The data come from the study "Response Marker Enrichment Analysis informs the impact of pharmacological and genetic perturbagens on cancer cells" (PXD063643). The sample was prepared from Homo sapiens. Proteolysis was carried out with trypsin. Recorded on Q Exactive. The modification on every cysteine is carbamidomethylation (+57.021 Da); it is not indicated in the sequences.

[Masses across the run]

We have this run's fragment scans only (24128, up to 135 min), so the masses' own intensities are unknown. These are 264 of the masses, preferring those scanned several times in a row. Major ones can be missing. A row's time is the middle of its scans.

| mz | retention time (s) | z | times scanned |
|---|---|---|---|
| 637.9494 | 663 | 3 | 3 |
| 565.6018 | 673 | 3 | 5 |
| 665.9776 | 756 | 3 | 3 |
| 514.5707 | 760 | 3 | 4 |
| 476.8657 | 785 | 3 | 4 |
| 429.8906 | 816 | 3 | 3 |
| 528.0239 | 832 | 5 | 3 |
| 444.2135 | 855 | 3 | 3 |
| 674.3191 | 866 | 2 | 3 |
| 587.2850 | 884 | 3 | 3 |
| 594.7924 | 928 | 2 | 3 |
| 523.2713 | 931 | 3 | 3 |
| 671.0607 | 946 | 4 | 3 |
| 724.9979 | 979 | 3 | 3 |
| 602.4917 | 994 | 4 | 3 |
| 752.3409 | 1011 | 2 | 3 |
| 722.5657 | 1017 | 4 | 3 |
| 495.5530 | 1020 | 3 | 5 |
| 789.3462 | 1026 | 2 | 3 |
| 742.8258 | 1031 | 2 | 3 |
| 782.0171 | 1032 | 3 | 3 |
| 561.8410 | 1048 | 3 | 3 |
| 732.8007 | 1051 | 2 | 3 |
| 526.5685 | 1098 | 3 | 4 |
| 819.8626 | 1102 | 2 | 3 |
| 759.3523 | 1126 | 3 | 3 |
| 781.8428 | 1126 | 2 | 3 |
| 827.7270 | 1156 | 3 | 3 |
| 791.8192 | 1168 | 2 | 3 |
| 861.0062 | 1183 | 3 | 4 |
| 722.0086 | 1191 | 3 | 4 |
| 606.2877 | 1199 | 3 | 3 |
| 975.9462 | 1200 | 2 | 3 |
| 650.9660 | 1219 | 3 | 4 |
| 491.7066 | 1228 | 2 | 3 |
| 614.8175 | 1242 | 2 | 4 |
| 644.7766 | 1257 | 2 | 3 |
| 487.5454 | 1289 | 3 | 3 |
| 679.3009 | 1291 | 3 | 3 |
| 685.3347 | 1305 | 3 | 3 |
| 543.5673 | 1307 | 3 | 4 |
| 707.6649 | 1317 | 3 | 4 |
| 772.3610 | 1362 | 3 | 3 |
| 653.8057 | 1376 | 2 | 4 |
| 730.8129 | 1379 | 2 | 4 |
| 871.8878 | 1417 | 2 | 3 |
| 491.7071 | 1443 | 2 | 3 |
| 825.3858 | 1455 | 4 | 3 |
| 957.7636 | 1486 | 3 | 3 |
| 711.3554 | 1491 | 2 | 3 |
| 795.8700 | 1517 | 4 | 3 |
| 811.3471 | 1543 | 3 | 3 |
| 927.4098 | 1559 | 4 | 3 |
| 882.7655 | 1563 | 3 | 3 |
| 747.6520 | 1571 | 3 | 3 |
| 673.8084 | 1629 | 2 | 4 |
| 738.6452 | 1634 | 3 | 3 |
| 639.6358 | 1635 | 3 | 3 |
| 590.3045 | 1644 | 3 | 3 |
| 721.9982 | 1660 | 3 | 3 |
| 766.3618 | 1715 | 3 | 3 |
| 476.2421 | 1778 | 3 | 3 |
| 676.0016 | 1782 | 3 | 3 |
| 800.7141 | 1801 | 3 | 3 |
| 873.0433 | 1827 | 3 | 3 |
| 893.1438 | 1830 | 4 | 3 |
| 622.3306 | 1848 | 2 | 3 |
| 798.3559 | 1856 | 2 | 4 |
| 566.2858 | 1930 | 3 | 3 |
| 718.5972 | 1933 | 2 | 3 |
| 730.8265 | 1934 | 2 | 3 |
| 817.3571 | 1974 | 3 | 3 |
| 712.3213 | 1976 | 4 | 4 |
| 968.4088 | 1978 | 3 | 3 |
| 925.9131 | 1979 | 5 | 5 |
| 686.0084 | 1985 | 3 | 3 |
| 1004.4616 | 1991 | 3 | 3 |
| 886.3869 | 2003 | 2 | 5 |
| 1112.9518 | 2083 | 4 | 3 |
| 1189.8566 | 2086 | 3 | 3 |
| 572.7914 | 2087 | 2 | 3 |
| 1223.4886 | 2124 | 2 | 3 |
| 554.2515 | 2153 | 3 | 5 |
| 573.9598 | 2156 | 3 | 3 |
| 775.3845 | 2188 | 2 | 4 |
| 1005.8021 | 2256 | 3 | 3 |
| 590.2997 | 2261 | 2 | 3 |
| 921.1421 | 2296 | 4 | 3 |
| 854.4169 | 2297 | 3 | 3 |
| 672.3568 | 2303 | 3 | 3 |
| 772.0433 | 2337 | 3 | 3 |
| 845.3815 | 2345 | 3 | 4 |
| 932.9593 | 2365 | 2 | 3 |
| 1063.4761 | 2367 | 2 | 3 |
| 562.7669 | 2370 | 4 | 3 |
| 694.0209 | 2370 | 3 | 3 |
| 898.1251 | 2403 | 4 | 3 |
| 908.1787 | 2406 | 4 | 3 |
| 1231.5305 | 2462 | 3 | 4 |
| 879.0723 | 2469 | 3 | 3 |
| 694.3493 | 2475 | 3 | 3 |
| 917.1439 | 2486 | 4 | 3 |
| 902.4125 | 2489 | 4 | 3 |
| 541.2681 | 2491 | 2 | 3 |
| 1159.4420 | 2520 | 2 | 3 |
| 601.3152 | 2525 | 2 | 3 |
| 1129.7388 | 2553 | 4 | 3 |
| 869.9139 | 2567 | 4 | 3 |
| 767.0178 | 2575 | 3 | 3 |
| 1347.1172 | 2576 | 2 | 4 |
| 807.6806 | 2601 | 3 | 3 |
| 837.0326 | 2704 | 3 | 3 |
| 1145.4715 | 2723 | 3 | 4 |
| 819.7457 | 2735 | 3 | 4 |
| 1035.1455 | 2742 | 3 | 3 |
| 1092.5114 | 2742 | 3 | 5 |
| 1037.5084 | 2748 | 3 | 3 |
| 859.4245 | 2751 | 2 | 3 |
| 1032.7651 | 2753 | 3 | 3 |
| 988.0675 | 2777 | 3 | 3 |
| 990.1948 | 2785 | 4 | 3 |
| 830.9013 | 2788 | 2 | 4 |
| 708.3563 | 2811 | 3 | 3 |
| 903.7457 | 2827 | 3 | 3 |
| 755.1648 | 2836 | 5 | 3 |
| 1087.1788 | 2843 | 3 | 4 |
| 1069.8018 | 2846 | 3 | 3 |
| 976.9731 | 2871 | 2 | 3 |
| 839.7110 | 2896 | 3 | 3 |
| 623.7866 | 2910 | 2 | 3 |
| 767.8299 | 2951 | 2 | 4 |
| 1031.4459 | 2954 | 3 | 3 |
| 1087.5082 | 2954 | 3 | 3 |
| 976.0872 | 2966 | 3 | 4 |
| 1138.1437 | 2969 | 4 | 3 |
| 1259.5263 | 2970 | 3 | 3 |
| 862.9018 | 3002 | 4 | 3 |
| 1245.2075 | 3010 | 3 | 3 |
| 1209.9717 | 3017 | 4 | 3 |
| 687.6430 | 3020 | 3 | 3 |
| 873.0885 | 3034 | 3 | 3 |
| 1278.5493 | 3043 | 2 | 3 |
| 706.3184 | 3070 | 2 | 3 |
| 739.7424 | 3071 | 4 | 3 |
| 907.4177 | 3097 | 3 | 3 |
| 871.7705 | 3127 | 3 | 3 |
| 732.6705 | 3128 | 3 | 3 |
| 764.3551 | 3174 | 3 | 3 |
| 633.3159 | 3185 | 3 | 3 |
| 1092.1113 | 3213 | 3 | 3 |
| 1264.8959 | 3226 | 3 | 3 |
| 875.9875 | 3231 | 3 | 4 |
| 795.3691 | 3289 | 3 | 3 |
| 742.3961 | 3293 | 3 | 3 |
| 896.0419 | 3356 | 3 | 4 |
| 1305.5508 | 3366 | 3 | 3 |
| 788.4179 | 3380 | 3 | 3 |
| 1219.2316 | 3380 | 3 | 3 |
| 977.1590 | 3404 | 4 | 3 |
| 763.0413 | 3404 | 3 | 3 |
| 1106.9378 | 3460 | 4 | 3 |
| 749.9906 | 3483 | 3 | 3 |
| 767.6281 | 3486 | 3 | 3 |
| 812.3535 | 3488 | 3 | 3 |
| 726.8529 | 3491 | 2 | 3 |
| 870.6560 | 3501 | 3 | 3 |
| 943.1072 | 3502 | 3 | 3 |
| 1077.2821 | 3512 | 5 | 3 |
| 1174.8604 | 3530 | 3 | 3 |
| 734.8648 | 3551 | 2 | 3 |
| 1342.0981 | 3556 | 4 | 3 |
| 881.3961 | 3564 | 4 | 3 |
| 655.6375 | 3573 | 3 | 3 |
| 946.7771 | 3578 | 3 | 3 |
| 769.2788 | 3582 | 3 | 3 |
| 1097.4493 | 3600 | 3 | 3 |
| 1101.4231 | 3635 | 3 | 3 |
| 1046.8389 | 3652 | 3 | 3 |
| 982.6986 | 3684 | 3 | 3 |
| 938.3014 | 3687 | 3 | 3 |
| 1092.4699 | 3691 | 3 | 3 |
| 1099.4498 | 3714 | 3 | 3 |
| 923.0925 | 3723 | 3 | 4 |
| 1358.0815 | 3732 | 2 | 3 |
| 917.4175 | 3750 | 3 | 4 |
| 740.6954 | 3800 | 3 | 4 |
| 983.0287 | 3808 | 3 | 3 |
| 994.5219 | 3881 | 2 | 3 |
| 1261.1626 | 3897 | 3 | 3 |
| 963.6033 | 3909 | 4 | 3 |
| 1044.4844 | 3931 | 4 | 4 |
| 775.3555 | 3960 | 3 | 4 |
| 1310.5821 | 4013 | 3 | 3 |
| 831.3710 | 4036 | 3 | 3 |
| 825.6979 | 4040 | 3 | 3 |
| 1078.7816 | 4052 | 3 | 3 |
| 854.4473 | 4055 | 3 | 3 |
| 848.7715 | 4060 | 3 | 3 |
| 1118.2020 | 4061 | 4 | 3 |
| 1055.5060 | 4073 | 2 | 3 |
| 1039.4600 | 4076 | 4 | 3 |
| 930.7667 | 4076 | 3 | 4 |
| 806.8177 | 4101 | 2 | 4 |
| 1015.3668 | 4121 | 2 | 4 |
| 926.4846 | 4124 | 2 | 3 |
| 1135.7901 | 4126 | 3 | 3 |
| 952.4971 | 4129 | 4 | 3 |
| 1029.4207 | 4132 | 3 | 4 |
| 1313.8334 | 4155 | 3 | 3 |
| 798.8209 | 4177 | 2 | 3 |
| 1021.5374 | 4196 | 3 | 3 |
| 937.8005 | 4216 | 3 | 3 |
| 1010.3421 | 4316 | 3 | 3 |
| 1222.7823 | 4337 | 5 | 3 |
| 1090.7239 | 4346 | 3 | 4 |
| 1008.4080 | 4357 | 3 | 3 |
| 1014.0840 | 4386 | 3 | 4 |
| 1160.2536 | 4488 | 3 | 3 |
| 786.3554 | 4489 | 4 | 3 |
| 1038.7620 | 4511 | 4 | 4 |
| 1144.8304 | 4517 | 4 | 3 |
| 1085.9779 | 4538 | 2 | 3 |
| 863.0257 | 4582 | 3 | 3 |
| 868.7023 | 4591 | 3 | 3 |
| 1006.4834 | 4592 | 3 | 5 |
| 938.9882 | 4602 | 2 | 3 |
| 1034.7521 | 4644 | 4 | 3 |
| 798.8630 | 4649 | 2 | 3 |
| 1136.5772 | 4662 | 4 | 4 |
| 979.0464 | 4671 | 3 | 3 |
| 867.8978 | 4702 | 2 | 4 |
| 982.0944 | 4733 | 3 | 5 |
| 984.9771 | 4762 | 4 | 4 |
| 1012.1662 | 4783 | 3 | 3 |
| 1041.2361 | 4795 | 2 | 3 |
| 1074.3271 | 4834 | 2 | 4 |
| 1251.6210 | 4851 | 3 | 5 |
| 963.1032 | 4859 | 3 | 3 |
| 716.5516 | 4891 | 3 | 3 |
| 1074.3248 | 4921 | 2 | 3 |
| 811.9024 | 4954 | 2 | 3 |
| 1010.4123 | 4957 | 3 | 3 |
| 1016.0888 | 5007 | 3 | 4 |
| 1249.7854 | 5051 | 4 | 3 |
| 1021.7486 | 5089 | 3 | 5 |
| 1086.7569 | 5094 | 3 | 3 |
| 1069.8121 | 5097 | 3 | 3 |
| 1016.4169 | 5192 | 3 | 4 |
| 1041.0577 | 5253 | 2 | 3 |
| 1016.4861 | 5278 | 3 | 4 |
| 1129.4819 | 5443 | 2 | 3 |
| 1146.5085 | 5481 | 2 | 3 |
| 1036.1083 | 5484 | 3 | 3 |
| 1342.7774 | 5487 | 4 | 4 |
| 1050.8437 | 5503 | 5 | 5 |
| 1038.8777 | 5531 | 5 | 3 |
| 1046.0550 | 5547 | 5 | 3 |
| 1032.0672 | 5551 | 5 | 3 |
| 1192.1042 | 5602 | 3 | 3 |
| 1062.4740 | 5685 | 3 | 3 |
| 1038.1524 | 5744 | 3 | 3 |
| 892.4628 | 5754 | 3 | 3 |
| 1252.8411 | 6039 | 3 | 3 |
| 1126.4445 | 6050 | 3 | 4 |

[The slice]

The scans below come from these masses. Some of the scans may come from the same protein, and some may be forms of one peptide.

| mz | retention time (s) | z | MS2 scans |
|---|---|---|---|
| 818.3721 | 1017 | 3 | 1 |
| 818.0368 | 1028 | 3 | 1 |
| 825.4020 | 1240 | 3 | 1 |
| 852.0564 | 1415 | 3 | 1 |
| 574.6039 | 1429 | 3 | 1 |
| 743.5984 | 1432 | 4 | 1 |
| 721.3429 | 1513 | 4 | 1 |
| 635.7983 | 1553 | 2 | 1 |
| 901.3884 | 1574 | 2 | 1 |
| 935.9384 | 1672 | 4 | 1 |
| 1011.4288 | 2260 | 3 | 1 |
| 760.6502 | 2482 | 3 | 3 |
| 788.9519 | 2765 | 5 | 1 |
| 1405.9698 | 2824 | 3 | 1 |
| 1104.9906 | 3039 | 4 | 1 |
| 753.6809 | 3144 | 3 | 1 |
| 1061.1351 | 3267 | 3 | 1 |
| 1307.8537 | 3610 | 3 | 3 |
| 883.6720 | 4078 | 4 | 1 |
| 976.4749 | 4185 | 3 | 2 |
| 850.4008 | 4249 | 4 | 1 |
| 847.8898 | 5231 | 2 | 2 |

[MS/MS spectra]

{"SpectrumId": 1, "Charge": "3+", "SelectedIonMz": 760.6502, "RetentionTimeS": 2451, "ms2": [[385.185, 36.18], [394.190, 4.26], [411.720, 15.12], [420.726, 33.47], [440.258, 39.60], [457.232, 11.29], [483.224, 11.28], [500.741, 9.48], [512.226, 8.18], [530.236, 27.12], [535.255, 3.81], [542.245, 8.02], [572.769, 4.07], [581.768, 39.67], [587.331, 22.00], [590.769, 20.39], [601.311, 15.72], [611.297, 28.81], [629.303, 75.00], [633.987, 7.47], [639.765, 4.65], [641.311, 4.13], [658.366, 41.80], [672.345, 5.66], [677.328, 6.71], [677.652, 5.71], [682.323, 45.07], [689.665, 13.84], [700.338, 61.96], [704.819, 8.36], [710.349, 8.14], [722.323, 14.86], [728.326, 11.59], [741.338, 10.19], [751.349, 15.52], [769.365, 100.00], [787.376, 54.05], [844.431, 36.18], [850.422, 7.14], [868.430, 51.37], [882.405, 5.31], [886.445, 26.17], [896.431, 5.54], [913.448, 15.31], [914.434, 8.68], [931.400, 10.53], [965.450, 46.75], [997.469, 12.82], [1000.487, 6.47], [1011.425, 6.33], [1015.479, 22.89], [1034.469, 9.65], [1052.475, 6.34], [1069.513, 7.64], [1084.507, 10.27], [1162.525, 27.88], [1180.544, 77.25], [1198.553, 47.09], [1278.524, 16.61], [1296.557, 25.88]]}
Best hit: HTFSGVASVES[+79.9663]SS[+79.9663]GEAFHVGK, 75% or HTFSGVASVESS[+79.9663]S[+79.9663]GEAFHVGK, 15% or HTFSGVASVES[+79.9663]S[+79.9663]SGEAFHVGK, 5%
The site of the modification is ambiguous.
Protein: Alpha-2-HS-glycoprotein (AHSG, P12763, Bos taurus), a common contaminant
Assigned peaks, taking the likeliest candidate: 440.258 -> y4, 587.331 -> y5, 658.366 -> y6, 844.431 -> y8, 1011.425 -> y9, 530.236 -> b5, 629.303 -> b6, 700.338 -> b7, 787.376 -> b8, 394.190 -> b8++, 886.445 -> b9, 1015.479 -> b10, 913.448 -> y9-H3PO4, 457.232 -> y9-H3PO4++, 1000.487 -> y10-H3PO4, 500.741 -> y10-H3PO4++, 512.226 -> b5-H2O, 611.297 -> b6-H2O, 682.323 -> b7-H2O, 769.365 -> b8-H2O, 385.185 -> b8-H2O++, 868.430 -> b9-H2O, 997.469 -> b10-H2O, 1084.507 -> b11-H3PO4, 601.311 -> a6, 672.345 -> a7

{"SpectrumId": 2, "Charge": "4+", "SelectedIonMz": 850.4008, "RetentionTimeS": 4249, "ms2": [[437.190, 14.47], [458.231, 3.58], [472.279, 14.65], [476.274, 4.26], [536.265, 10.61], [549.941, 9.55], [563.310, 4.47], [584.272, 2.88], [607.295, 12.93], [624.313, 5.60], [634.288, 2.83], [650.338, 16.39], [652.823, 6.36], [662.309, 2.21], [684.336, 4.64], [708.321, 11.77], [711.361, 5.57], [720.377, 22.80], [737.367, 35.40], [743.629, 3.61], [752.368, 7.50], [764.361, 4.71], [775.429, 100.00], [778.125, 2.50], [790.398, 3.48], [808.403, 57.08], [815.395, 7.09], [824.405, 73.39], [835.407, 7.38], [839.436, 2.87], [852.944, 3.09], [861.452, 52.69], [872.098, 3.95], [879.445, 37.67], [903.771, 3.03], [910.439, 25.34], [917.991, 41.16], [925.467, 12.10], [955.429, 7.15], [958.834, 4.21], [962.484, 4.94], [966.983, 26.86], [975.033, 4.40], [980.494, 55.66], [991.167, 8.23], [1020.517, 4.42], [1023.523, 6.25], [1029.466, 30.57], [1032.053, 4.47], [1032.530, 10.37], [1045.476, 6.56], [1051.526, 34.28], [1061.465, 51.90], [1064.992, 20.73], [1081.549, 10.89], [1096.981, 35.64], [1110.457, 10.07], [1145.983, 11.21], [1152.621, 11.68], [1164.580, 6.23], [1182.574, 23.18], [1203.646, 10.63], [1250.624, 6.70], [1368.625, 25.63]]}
Best hit: SSSS[+79.9663]PELQTLQDILGDPGDKADVGRLS[+79.9663]PEVK, 50% or S[+79.9663]SSSPELQTLQDILGDPGDKADVGRLS[+79.9663]PEVK, 10% or SS[+79.9663]SSPELQTLQDILGDPGDKADVGRLS[+79.9663]PEVK, 10% or SSS[+79.9663]SPELQTLQDILGDPGDKADVGRLS[+79.9663]PEVK, 10%
The site of the modification is ambiguous.
Protein: Tuberin (TSC2, P49815)
Assigned peaks, taking the likeliest candidate: 472.279 -> y4, 752.368 -> y6, 1250.624 -> y11, 824.405 -> y15++, 549.941 -> y15+++, 910.439 -> y17++, 607.295 -> y17+++, 966.983 -> y18++, 1023.523 -> y19++, 775.429 -> y15-H3PO4++, 861.452 -> y17-H3PO4++, 917.991 -> y18-H3PO4++, 1032.053 -> y20-H3PO4++, 437.190 -> int(RLS[+79.9663]), 584.272 -> int(PGDKAD)

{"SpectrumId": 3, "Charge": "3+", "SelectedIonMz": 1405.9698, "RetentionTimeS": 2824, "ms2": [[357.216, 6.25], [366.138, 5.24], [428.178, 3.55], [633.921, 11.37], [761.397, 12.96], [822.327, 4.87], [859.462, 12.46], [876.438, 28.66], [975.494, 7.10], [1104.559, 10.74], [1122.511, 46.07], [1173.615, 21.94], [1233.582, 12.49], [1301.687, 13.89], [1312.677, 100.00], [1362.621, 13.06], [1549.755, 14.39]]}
Best hit: FKVQGEAVSNIQENTQT[+79.9663]PTVQEESEEEEVDETGVEVK, 35% or FKVQGEAVSNIQENTQTPT[+79.9663]VQEESEEEEVDETGVEVK, 25% or FKVQGEAVSNIQENTQTPTVQEES[+79.9663]EEEEVDETGVEVK, 20% or FKVQGEAVSNIQENT[+79.9663]QTPTVQEESEEEEVDETGVEVK, 5%
The site of the modification is ambiguous.
Protein: Nascent polypeptide-associated complex subunit alpha (NACA, Q13765)
Assigned peaks, taking the likeliest candidate: 761.397 -> y7, 876.438 -> y8, 975.494 -> y9, 1104.559 -> y10, 1233.582 -> y11, 1362.621 -> y12, 859.462 -> b8, 1173.615 -> b11, 1301.687 -> b12, 357.216 -> y3-H2O, 1122.511 -> y20-H2O++

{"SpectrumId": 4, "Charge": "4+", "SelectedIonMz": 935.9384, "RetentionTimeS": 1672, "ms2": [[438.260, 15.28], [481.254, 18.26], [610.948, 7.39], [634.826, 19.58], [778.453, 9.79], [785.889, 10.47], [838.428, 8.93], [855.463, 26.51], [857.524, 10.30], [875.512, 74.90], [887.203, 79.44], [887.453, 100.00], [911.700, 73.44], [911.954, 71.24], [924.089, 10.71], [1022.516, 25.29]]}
Best hit: ARPSS[+79.9663]PSTSWHRPAS[+79.9663]PCPSPGPGHTLPPKPPSPR, 15% or ARPSS[+79.9663]PSTSWHRPASPCPS[+79.9663]PGPGHTLPPKPPSPR, 15%
The site of the modification is ambiguous.
Protein: MAP7 domain-containing protein 1 (MAP7D1, Q3KQU3), if the peptide is right
Assigned peaks, taking the likeliest candidate: 778.453 -> y7, 875.512 -> y8, 438.260 -> y8++, 481.254 -> b5-H3PO4

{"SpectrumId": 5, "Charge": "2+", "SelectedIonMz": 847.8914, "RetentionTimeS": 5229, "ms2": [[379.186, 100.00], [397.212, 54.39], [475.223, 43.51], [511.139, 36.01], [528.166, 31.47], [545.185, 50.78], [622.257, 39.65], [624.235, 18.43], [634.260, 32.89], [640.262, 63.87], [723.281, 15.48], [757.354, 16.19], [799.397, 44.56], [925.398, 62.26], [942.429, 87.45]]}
Best hit: NNSNDIVNAIM[+15.9949]ELTM, 85% or NNSNDIVNAIMELTM[+15.9949], 5%
The site of the modification is ambiguous.
Protein: Nascent polypeptide-associated complex subunit alpha (NACA, Q13765)
Assigned peaks, taking the likeliest candidate: 640.262 -> y5, 545.185 -> b5, 757.354 -> b7, 942.429 -> b9, 475.223 -> y4-H2O, 622.257 -> y5-H2O, 528.166 -> b5-NH3, 925.398 -> b9-NH3

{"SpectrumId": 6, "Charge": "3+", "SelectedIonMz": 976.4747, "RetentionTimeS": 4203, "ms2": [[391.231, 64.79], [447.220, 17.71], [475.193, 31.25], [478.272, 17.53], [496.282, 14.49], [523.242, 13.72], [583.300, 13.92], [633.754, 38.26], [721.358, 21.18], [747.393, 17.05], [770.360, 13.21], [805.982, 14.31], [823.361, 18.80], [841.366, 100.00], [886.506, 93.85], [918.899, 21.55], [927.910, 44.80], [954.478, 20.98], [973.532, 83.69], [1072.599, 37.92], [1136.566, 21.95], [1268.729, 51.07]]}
Best hit: DSAAPS[+79.9663]PIPGADNLSADPVVSPPTSIPFK, 40% or DSAAPSPIPGADNLS[+79.9663]ADPVVSPPTSIPFK, 10% or DS[+79.9663]AAPSPIPGADNLSADPVVSPPTSIPFK, 10%
The site of the modification is ambiguous.
Protein: FK506-binding protein 15 (FKBP15, Q5T1M5), if the peptide is right
Assigned peaks, taking the likeliest candidate: 391.231 -> y3, 886.506 -> y8, 973.532 -> y9, 1072.599 -> y10, 1268.729 -> y12, 478.272 -> y9-H2O++, 721.358 -> b8-H3PO4, 475.193 -> int(PS[+79.9663]PI)

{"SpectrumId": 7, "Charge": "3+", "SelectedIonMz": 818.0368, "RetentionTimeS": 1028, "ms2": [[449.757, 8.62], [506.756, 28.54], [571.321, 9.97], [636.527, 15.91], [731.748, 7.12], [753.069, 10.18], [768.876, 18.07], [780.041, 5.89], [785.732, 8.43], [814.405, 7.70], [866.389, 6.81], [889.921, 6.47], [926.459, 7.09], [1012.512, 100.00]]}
Best hit: AGKEES[+79.9663]GVSVSNSQPTNESHSIK, 20% or AGKEESGVS[+79.9663]VSNSQPTNESHSIK, 20% or AGKEESGVSVS[+79.9663]NSQPTNESHSIK, 10% or AGKEESGVSVSNS[+79.9663]QPTNESHSIK, 5%
The site of the modification is ambiguous.
Protein: Equilibrative nucleoside transporter 1 (SLC29A1, Q99808), if the peptide is right
Assigned peaks, taking the likeliest candidate: 571.321 -> y5, 814.405 -> y7, 1012.512 -> y9, 506.756 -> y9++, 926.459 -> b10-H3PO4

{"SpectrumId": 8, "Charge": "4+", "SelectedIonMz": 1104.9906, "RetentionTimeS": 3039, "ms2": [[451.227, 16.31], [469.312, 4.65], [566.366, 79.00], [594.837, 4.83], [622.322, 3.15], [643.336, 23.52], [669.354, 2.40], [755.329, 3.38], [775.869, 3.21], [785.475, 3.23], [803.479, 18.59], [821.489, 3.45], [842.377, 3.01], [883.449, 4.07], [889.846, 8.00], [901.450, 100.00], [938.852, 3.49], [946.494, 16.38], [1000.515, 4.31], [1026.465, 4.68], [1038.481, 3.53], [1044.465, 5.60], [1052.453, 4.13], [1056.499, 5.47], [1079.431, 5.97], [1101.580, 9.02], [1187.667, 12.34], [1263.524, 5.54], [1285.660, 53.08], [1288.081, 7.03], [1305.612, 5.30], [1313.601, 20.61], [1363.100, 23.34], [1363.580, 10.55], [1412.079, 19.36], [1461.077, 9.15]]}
Best hit: VLPS[+79.9663]ISLS[+79.9663]PGPQPPKS[+79.9663]PGPHSEEEDEAEPSTVPGT[+79.9663]PPPKK, 15% or VLPSIS[+79.9663]LS[+79.9663]PGPQPPKS[+79.9663]PGPHSEEEDEAEPSTVPGT[+79.9663]PPPKK, 15% or VLPSISLS[+79.9663]PGPQPPKS[+79.9663]PGPHS[+79.9663]EEEDEAEPSTVPGT[+79.9663]PPPKK, 10%
The site of the modification is ambiguous.
Protein: Cell cycle checkpoint control protein RAD9A (RAD9A, Q99638), if the peptide is right
Assigned peaks, taking the likeliest candidate: 469.312 -> y4, 566.366 -> y5, 901.450 -> y8, 451.227 -> y8++, 1000.515 -> y9, 1101.580 -> y10, 1285.660 -> y12, 643.336 -> y12++, 803.479 -> y8-H3PO4, 883.449 -> y8-H2O, 1187.667 -> y12-H3PO4, 1288.081 -> y24-NH3++

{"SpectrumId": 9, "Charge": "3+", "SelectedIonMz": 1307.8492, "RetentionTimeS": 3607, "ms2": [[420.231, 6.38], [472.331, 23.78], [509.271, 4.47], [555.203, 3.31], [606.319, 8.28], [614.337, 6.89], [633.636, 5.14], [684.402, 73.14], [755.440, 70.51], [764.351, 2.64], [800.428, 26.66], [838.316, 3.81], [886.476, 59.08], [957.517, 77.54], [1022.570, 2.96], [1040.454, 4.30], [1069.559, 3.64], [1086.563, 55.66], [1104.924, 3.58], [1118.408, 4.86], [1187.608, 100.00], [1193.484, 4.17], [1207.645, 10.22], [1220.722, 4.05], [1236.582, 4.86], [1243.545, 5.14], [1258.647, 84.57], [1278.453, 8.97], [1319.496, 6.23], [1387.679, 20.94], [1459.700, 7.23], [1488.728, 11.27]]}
Best hit: IDEPST[+79.9663]PYHSMMGDDEDACSDTEATEAMAPDILAR, 30% or IDEPSTPYHSMMGDDEDACS[+79.9663]DTEATEAMAPDILAR, 20% or IDEPSTPYHS[+79.9663]MMGDDEDACSDTEATEAMAPDILAR, 15% or IDEPS[+79.9663]TPYHSMMGDDEDACSDTEATEAMAPDILAR, 15%
The site of the modification is ambiguous.
Protein: Protein phosphatase inhibitor 2 (PPP1R2, P41236)
Assigned peaks, taking the likeliest candidate: 472.331 -> y4, 684.402 -> y6, 755.440 -> y7, 886.476 -> y8, 957.517 -> y9, 1086.563 -> y10, 1187.608 -> y11, 1258.647 -> y12, 1387.679 -> y13, 1488.728 -> y14

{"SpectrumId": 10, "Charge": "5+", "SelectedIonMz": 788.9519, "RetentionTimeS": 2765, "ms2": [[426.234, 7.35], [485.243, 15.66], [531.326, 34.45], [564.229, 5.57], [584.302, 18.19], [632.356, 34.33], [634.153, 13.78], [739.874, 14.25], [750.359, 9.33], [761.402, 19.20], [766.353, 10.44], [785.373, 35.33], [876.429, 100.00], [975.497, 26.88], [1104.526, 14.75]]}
Best hit: VQGEAVSNIQENTQT[+79.9663]PTVQEESEEEEVDETGVEVK, 30% or VQGEAVSNIQENTQTPTVQEES[+79.9663]EEEEVDETGVEVK, 10% or VQGEAVSNIQENT[+79.9663]QTPTVQEESEEEEVDETGVEVK, 5% or VQGEAVSNIQENTQTPT[+79.9663]VQEESEEEEVDETGVEVK, 5%
The site of the modification is ambiguous.
Protein: Nascent polypeptide-associated complex subunit alpha (NACA, Q13765), if the peptide is right
Assigned peaks, taking the likeliest candidate: 632.356 -> y6, 761.402 -> y7, 876.429 -> y8, 975.497 -> y9, 1104.526 -> y10, 584.302 -> b6, 785.373 -> b8, 426.234 -> int(PTVQ)

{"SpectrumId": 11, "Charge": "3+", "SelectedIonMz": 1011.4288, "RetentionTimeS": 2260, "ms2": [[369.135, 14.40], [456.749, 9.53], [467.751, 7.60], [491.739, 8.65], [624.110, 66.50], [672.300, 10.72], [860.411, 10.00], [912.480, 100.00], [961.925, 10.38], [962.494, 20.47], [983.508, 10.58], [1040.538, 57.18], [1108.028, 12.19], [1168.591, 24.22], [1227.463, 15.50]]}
Best hit: [+42.0106]-AES[+79.9663]GESGGPPGSQDSAAGAEGAGAPAAAASAEPK, 20% or [+42.0106]-AESGESGGPPGSQDS[+79.9663]AAGAEGAGAPAAAASAEPK, 15% or [+42.0106]-AESGESGGPPGS[+79.9663]QDSAAGAEGAGAPAAAASAEPK, 15% or [+42.0106]-AESGES[+79.9663]GGPPGSQDSAAGAEGAGAPAAAASAEPK, 10%
The site of the modification is ambiguous.
Protein: Ubiquilin-1 (UBQLN1, Q9UMX0), if the peptide is right
Assigned peaks, taking the likeliest candidate: 912.480 -> y10, 456.749 -> y10++, 983.508 -> y11, 1040.538 -> y12, 1168.591 -> y14, 369.135 -> b4-H3PO4

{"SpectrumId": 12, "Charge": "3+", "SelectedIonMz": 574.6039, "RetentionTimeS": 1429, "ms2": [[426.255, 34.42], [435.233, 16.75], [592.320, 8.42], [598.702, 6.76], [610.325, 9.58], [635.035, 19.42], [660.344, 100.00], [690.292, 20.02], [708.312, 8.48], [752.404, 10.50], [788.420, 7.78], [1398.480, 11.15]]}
Best hit: RTS[+79.9663]VPSPEQPQPYR, 55% or RT[+79.9663]SVPSPEQPQPYR, 30% or RTSVPS[+79.9663]PEQPQPYR, 5%
The site of the modification is ambiguous.
Protein: DENN domain-containing protein 1A (DENND1A, Q8TEH3)
Assigned peaks, taking the likeliest candidate: 435.233 -> y3, 660.344 -> y5, 788.420 -> y6, 708.312 -> b6, 610.325 -> b6-H3PO4, 690.292 -> b6-H2O

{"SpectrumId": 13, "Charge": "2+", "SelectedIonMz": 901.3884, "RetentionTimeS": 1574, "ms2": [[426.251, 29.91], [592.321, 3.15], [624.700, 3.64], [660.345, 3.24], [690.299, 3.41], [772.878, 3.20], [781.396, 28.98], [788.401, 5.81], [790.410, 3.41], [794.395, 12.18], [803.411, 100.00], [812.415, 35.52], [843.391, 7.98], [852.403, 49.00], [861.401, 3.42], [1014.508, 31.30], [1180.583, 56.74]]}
Best hit: RT[+79.9663]SVPS[+79.9663]PEQPQPYR, 45% or RTS[+79.9663]VPS[+79.9663]PEQPQPYR, 40%
The site of the modification is ambiguous.
Protein: DENN domain-containing protein 1A (DENND1A, Q8TEH3)
Assigned peaks, taking the likeliest candidate: 660.345 -> y5, 788.401 -> y6, 1014.508 -> y8, 1180.583 -> y10-H3PO4, 426.251 -> b4-H3PO4, 690.299 -> b6-H3PO4, 852.403 -> precursor-H3PO4++

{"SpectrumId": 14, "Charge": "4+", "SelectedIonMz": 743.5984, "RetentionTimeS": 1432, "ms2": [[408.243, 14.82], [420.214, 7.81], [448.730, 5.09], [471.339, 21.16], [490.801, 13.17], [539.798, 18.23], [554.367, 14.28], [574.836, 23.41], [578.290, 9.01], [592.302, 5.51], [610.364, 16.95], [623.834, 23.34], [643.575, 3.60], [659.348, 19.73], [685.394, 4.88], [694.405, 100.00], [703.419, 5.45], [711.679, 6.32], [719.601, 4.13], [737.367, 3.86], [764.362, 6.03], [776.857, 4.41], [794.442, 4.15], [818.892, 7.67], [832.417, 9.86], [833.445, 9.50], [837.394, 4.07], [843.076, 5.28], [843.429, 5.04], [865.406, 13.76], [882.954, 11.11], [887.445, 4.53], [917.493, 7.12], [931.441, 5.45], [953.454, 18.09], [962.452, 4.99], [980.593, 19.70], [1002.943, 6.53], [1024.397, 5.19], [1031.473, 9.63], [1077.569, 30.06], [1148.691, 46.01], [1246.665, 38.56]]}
Best hit: AEKPPLSASS[+79.9663]PQQRPPEPETGESAGTSR, 45% or AEKPPLSAS[+79.9663]SPQQRPPEPETGESAGTSR, 10%
The site of the modification is ambiguous.
Protein: TSC22 domain family protein 4 (TSC22D4, Q9Y3Q8), if the peptide is right
Assigned peaks, taking the likeliest candidate: 420.214 -> y4, 578.290 -> y6, 764.362 -> y8, 865.406 -> y9, 962.452 -> y18++, 794.442 -> b8, 776.857 -> y15-H2O++, 953.454 -> y18-H2O++, 818.892 -> b15-H2O++

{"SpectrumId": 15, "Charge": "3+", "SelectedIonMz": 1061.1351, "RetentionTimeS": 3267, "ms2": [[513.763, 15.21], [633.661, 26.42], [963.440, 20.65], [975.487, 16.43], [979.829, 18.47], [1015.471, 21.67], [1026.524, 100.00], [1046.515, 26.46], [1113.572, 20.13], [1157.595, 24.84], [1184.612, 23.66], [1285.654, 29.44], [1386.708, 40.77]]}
Best hit: DASTS[+79.9663]PMPTGS[+79.9663]LKDFVTTASPSLQHTTSR picked at isotope +1, 15% or DAS[+79.9663]TS[+79.9663]PMPTGSLKDFVTTASPSLQHTTSR picked at isotope +1, 10% or DASTS[+79.9663]PMPT[+79.9663]GSLKDFVTTASPSLQHTTSR picked at isotope +1, 10% or DAST[+79.9663]S[+79.9663]PMPTGSLKDFVTTASPSLQHTTSR picked at isotope +1, 5%
The site of the modification is ambiguous.
Protein: Protein hinderin (KIAA1328, Q86T90), if the peptide is right
Assigned peaks, taking the likeliest candidate: 1026.524 -> y9, 513.763 -> y9++, 1113.572 -> y10, 1184.612 -> y11, 1285.654 -> y12, 1386.708 -> y13

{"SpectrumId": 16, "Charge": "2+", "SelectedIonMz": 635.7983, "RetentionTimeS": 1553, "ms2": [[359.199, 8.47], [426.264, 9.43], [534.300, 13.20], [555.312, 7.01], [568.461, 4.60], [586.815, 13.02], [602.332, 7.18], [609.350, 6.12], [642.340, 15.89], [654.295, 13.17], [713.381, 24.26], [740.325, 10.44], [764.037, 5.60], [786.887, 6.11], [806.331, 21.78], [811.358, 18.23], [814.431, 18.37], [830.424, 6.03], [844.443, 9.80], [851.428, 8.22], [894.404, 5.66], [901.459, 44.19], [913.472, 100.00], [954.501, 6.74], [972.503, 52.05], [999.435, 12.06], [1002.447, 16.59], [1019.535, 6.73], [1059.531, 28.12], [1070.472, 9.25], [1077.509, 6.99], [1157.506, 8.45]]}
Best hit: LSASTASELS[+79.9663]PK, 95%
Protein: MAP7 domain-containing protein 1 (MAP7D1, Q3KQU3)
Assigned peaks: 740.325 -> y6, 811.358 -> y7, 999.435 -> y9, 1070.472 -> y10, 1157.506 -> y11, 426.264 -> y4-H3PO4, 555.312 -> y5-H3PO4, 642.340 -> y6-H3PO4, 713.381 -> y7-H3PO4, 814.431 -> y8-H3PO4, 894.404 -> y8-H2O, 901.459 -> y9-H3PO4, 972.503 -> y10-H3PO4, 1059.531 -> y11-H3PO4, 586.815 -> precursor-H3PO4++

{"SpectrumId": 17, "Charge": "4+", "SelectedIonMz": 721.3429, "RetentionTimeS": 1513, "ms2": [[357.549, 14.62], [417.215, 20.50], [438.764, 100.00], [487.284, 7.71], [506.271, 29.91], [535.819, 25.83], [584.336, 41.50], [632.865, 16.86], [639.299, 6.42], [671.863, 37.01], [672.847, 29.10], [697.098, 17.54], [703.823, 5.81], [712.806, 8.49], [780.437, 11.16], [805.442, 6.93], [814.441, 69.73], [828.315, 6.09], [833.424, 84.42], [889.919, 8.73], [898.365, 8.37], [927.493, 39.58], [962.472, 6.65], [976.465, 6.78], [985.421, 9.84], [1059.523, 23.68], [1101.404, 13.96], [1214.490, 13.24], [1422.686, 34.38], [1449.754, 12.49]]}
Best hit: RRPGAQPLPPPPPS[+79.9663]QS[+79.9663]PEPTEPHPR, 90%
Protein: Methyl-CpG-binding domain protein 1 (MBD1, Q9UIS9)
Assigned peaks: 833.424 -> y7, 417.215 -> y7++, 962.472 -> y8, 1059.523 -> y9, 438.764 -> b8++, 487.284 -> b9++, 535.819 -> b10++, 357.549 -> b10+++, 584.336 -> b11++, 632.865 -> b12++, 898.365 -> y15-NH3++, 976.465 -> b18-H3PO4++

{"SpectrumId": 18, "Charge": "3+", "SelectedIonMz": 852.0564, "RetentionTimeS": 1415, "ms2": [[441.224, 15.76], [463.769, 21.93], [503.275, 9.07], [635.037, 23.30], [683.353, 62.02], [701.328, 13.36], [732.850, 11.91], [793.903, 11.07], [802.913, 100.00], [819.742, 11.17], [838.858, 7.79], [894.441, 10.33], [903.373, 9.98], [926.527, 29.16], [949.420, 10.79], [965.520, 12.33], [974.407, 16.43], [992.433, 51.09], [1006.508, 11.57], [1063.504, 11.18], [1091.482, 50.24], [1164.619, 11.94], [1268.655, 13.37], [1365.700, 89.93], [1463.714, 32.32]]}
Best hit: RSS[+79.9663]QPSPTAVPASDS[+79.9663]PPTKQEVK, 25% or RS[+79.9663]SQPSPTAVPASDS[+79.9663]PPTKQEVK, 25% or RSSQPS[+79.9663]PTAVPASDS[+79.9663]PPTKQEVK, 20% or RSS[+79.9663]QPSPTAVPAS[+79.9663]DSPPTKQEVK, 5%
The site of the modification is ambiguous.
Protein: MAP7 domain-containing protein 1 (MAP7D1, Q3KQU3), if the peptide is right
Assigned peaks, taking the likeliest candidate: 503.275 -> y4, 926.527 -> y8, 463.769 -> y8++, 992.433 -> b9, 1091.482 -> b10, 1268.655 -> y12-H3PO4, 1365.700 -> y13-H3PO4, 683.353 -> y13-H3PO4++, 1063.504 -> y20-H2O++, 441.224 -> b4-H3PO4, 903.373 -> b8-H2O, 894.441 -> b9-H3PO4, 974.407 -> b9-H2O

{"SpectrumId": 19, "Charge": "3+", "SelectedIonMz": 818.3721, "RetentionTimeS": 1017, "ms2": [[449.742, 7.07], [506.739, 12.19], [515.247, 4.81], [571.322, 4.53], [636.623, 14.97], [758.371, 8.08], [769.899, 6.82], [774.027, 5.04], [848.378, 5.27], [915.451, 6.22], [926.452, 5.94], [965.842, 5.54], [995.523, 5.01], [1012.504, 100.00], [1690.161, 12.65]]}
Best hit: AGKEESGVS[+79.9663]VSNSQPTNESHSIK picked at isotope +1, 40% or AGKEESGVSVS[+79.9663]NSQPTNESHSIK picked at isotope +1, 20% or AGKEESGVSVSNS[+79.9663]QPTNESHSIK picked at isotope +1, 15% or AGKEES[+79.9663]GVSVSNSQPTNESHSIK picked at isotope +1, 5%
The site of the modification is ambiguous.
Protein: Equilibrative nucleoside transporter 1 (SLC29A1, Q99808)
Assigned peaks, taking the likeliest candidate: 571.322 -> y5, 915.451 -> y8, 1012.504 -> y9, 515.247 -> b5, 758.371 -> b8, 926.452 -> b10-H3PO4

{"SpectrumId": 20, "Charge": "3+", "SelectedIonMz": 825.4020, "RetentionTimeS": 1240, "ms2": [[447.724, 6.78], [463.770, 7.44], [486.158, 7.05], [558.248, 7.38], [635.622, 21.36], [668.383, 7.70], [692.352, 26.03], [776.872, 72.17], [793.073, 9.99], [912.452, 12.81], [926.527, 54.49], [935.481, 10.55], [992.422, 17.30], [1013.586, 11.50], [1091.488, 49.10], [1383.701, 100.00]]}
Best hit: RSSQPS[+79.9663]PTAVPASDSPPTKQEVK, 40% or RSS[+79.9663]QPSPTAVPASDSPPTKQEVK, 10% or RS[+79.9663]SQPSPTAVPASDSPPTKQEVK, 10%
The site of the modification is ambiguous.
Protein: MAP7 domain-containing protein 1 (MAP7D1, Q3KQU3), if the peptide is right
Assigned peaks, taking the likeliest candidate: 926.527 -> y8, 463.770 -> y8++, 1383.701 -> y13, 692.352 -> y13++, 992.422 -> b9, 1091.488 -> b10, 447.724 -> b9-H3PO4++

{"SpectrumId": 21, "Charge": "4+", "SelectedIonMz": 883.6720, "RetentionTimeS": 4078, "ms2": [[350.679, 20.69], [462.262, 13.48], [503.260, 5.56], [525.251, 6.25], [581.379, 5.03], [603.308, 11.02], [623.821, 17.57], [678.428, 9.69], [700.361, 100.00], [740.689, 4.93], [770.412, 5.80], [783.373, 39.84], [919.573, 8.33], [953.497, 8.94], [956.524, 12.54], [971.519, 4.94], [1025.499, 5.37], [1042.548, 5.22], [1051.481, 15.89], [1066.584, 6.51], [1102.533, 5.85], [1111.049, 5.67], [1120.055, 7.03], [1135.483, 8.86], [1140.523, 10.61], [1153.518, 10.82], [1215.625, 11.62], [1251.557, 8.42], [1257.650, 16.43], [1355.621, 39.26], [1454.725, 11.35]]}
Best hit: GAMPPAPVPAGTPAPPGPATMMPDGTLGLT[+79.9663]PPTTER, 60%
Protein: Non-POU domain-containing octamer-binding protein (NONO, Q15233), if the peptide is right
Assigned peaks: 603.308 -> y5, 700.361 -> y6, 350.679 -> y6++, 1051.481 -> y9, 525.251 -> b6, 1215.625 -> b14, 953.497 -> y9-H3PO4, 1066.584 -> y10-H3PO4

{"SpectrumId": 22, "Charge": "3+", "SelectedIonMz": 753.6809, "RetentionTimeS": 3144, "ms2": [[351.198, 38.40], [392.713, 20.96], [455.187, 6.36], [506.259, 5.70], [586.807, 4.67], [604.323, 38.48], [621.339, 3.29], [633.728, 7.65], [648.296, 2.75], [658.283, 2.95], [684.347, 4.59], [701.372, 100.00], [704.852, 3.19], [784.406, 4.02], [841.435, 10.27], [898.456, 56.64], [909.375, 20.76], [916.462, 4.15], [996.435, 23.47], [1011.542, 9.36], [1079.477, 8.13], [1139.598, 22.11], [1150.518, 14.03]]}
Best hit: FGQAATM[+15.9949]EGIGAIGGT[+79.9663]PPAFNR, 90%
Protein: Non-POU domain-containing octamer-binding protein (NONO, Q15233)
Assigned peaks: 604.323 -> y5, 701.372 -> y6, 996.435 -> y9, 909.375 -> b9, 1079.477 -> b11, 1150.518 -> b12, 684.347 -> y6-NH3, 784.406 -> y7-H3PO4, 392.713 -> y7-H3PO4++, 841.435 -> y8-H3PO4, 898.456 -> y9-H3PO4, 1011.542 -> y10-H3PO4, 1139.598 -> y12-H3PO4

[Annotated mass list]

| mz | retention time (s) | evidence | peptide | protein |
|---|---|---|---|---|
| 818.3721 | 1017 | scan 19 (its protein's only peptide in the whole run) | AGKEESGVS[+79.9663]VSNSQPTNESHSIK picked at isotope +1 (site uncertain) | SLC29A1 (rests on one peptide) |
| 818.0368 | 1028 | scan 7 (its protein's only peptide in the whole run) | AGKEES[+79.9663]GVSVSNSQPTNESHSIK (only a guess) | SLC29A1, if the peptide is right (rests on one peptide) |
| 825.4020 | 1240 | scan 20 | RSSQPS[+79.9663]PTAVPASDSPPTKQEVK (only a guess) | MAP7D1, if the peptide is right |
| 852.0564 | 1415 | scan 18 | RSS[+79.9663]QPSPTAVPASDS[+79.9663]PPTKQEVK (only a guess) | MAP7D1, if the peptide is right |
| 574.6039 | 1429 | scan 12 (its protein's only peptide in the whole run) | RTS[+79.9663]VPSPEQPQPYR (site uncertain) | DENND1A (rests on one peptide) |
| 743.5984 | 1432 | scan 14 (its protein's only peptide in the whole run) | AEKPPLSASS[+79.9663]PQQRPPEPETGESAGTSR (only a guess) | TSC22D4, if the peptide is right (rests on one peptide) |
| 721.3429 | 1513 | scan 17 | RRPGAQPLPPPPPS[+79.9663]QS[+79.9663]PEPTEPHPR | MBD1 |
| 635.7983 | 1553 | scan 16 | LSASTASELS[+79.9663]PK | MAP7D1 |
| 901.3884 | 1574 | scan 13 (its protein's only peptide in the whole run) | RT[+79.9663]SVPS[+79.9663]PEQPQPYR (site uncertain) | DENND1A (rests on one peptide) |
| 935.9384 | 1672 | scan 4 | ARPSS[+79.9663]PSTSWHRPAS[+79.9663]PCPSPGPGHTLPPKPPSPR (only a guess) | MAP7D1, if the peptide is right |
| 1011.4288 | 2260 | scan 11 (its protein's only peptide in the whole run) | [+42.0106]-AES[+79.9663]GESGGPPGSQDSAAGAEGAGAPAAAASAEPK (only a guess) | UBQLN1, if the peptide is right (rests on one peptide) |
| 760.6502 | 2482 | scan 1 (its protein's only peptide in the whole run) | HTFSGVASVES[+79.9663]SS[+79.9663]GEAFHVGK (site uncertain) | AHSG of Bos taurus, a contaminant (rests on one peptide) |
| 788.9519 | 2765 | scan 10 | VQGEAVSNIQENTQT[+79.9663]PTVQEESEEEEVDETGVEVK (only a guess) | NACA, if the peptide is right |
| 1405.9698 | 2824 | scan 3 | FKVQGEAVSNIQENTQT[+79.9663]PTVQEESEEEEVDETGVEVK (site uncertain) | NACA |
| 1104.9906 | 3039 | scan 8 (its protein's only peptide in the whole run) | VLPS[+79.9663]ISLS[+79.9663]PGPQPPKS[+79.9663]PGPHSEEEDEAEPSTVPGT[+79.9663]PPPKK (only a guess) | RAD9A, if the peptide is right (rests on one peptide) |
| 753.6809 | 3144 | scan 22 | FGQAATM[+15.9949]EGIGAIGGT[+79.9663]PPAFNR | NONO |
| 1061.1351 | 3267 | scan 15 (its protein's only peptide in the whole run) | DASTS[+79.9663]PMPTGS[+79.9663]LKDFVTTASPSLQHTTSR picked at isotope +1 (only a guess) | KIAA1328, if the peptide is right (rests on one peptide) |
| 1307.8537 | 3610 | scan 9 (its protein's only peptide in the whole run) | IDEPST[+79.9663]PYHSMMGDDEDACSDTEATEAMAPDILAR (site uncertain) | PPP1R2 (rests on one peptide) |
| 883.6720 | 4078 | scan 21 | GAMPPAPVPAGTPAPPGPATMMPDGTLGLT[+79.9663]PPTTER (uncertain) | NONO, if the peptide is right |
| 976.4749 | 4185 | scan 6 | DSAAPS[+79.9663]PIPGADNLSADPVVSPPTSIPFK (only a guess) | FKBP15, if the peptide is right |
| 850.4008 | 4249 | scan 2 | SSSS[+79.9663]PELQTLQDILGDPGDKADVGRLS[+79.9663]PEVK (site uncertain) | TSC2 |
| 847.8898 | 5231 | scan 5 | NNSNDIVNAIM[+15.9949]ELTM (site uncertain) | NACA |

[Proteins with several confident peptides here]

- Scans 3 and 5: 2 peptides of Nascent polypeptide-associated complex subunit alpha (NACA, Q13765). These scans cover residues 143-179 and 201-215 of its 215 residues. Scan 10 may belong here too.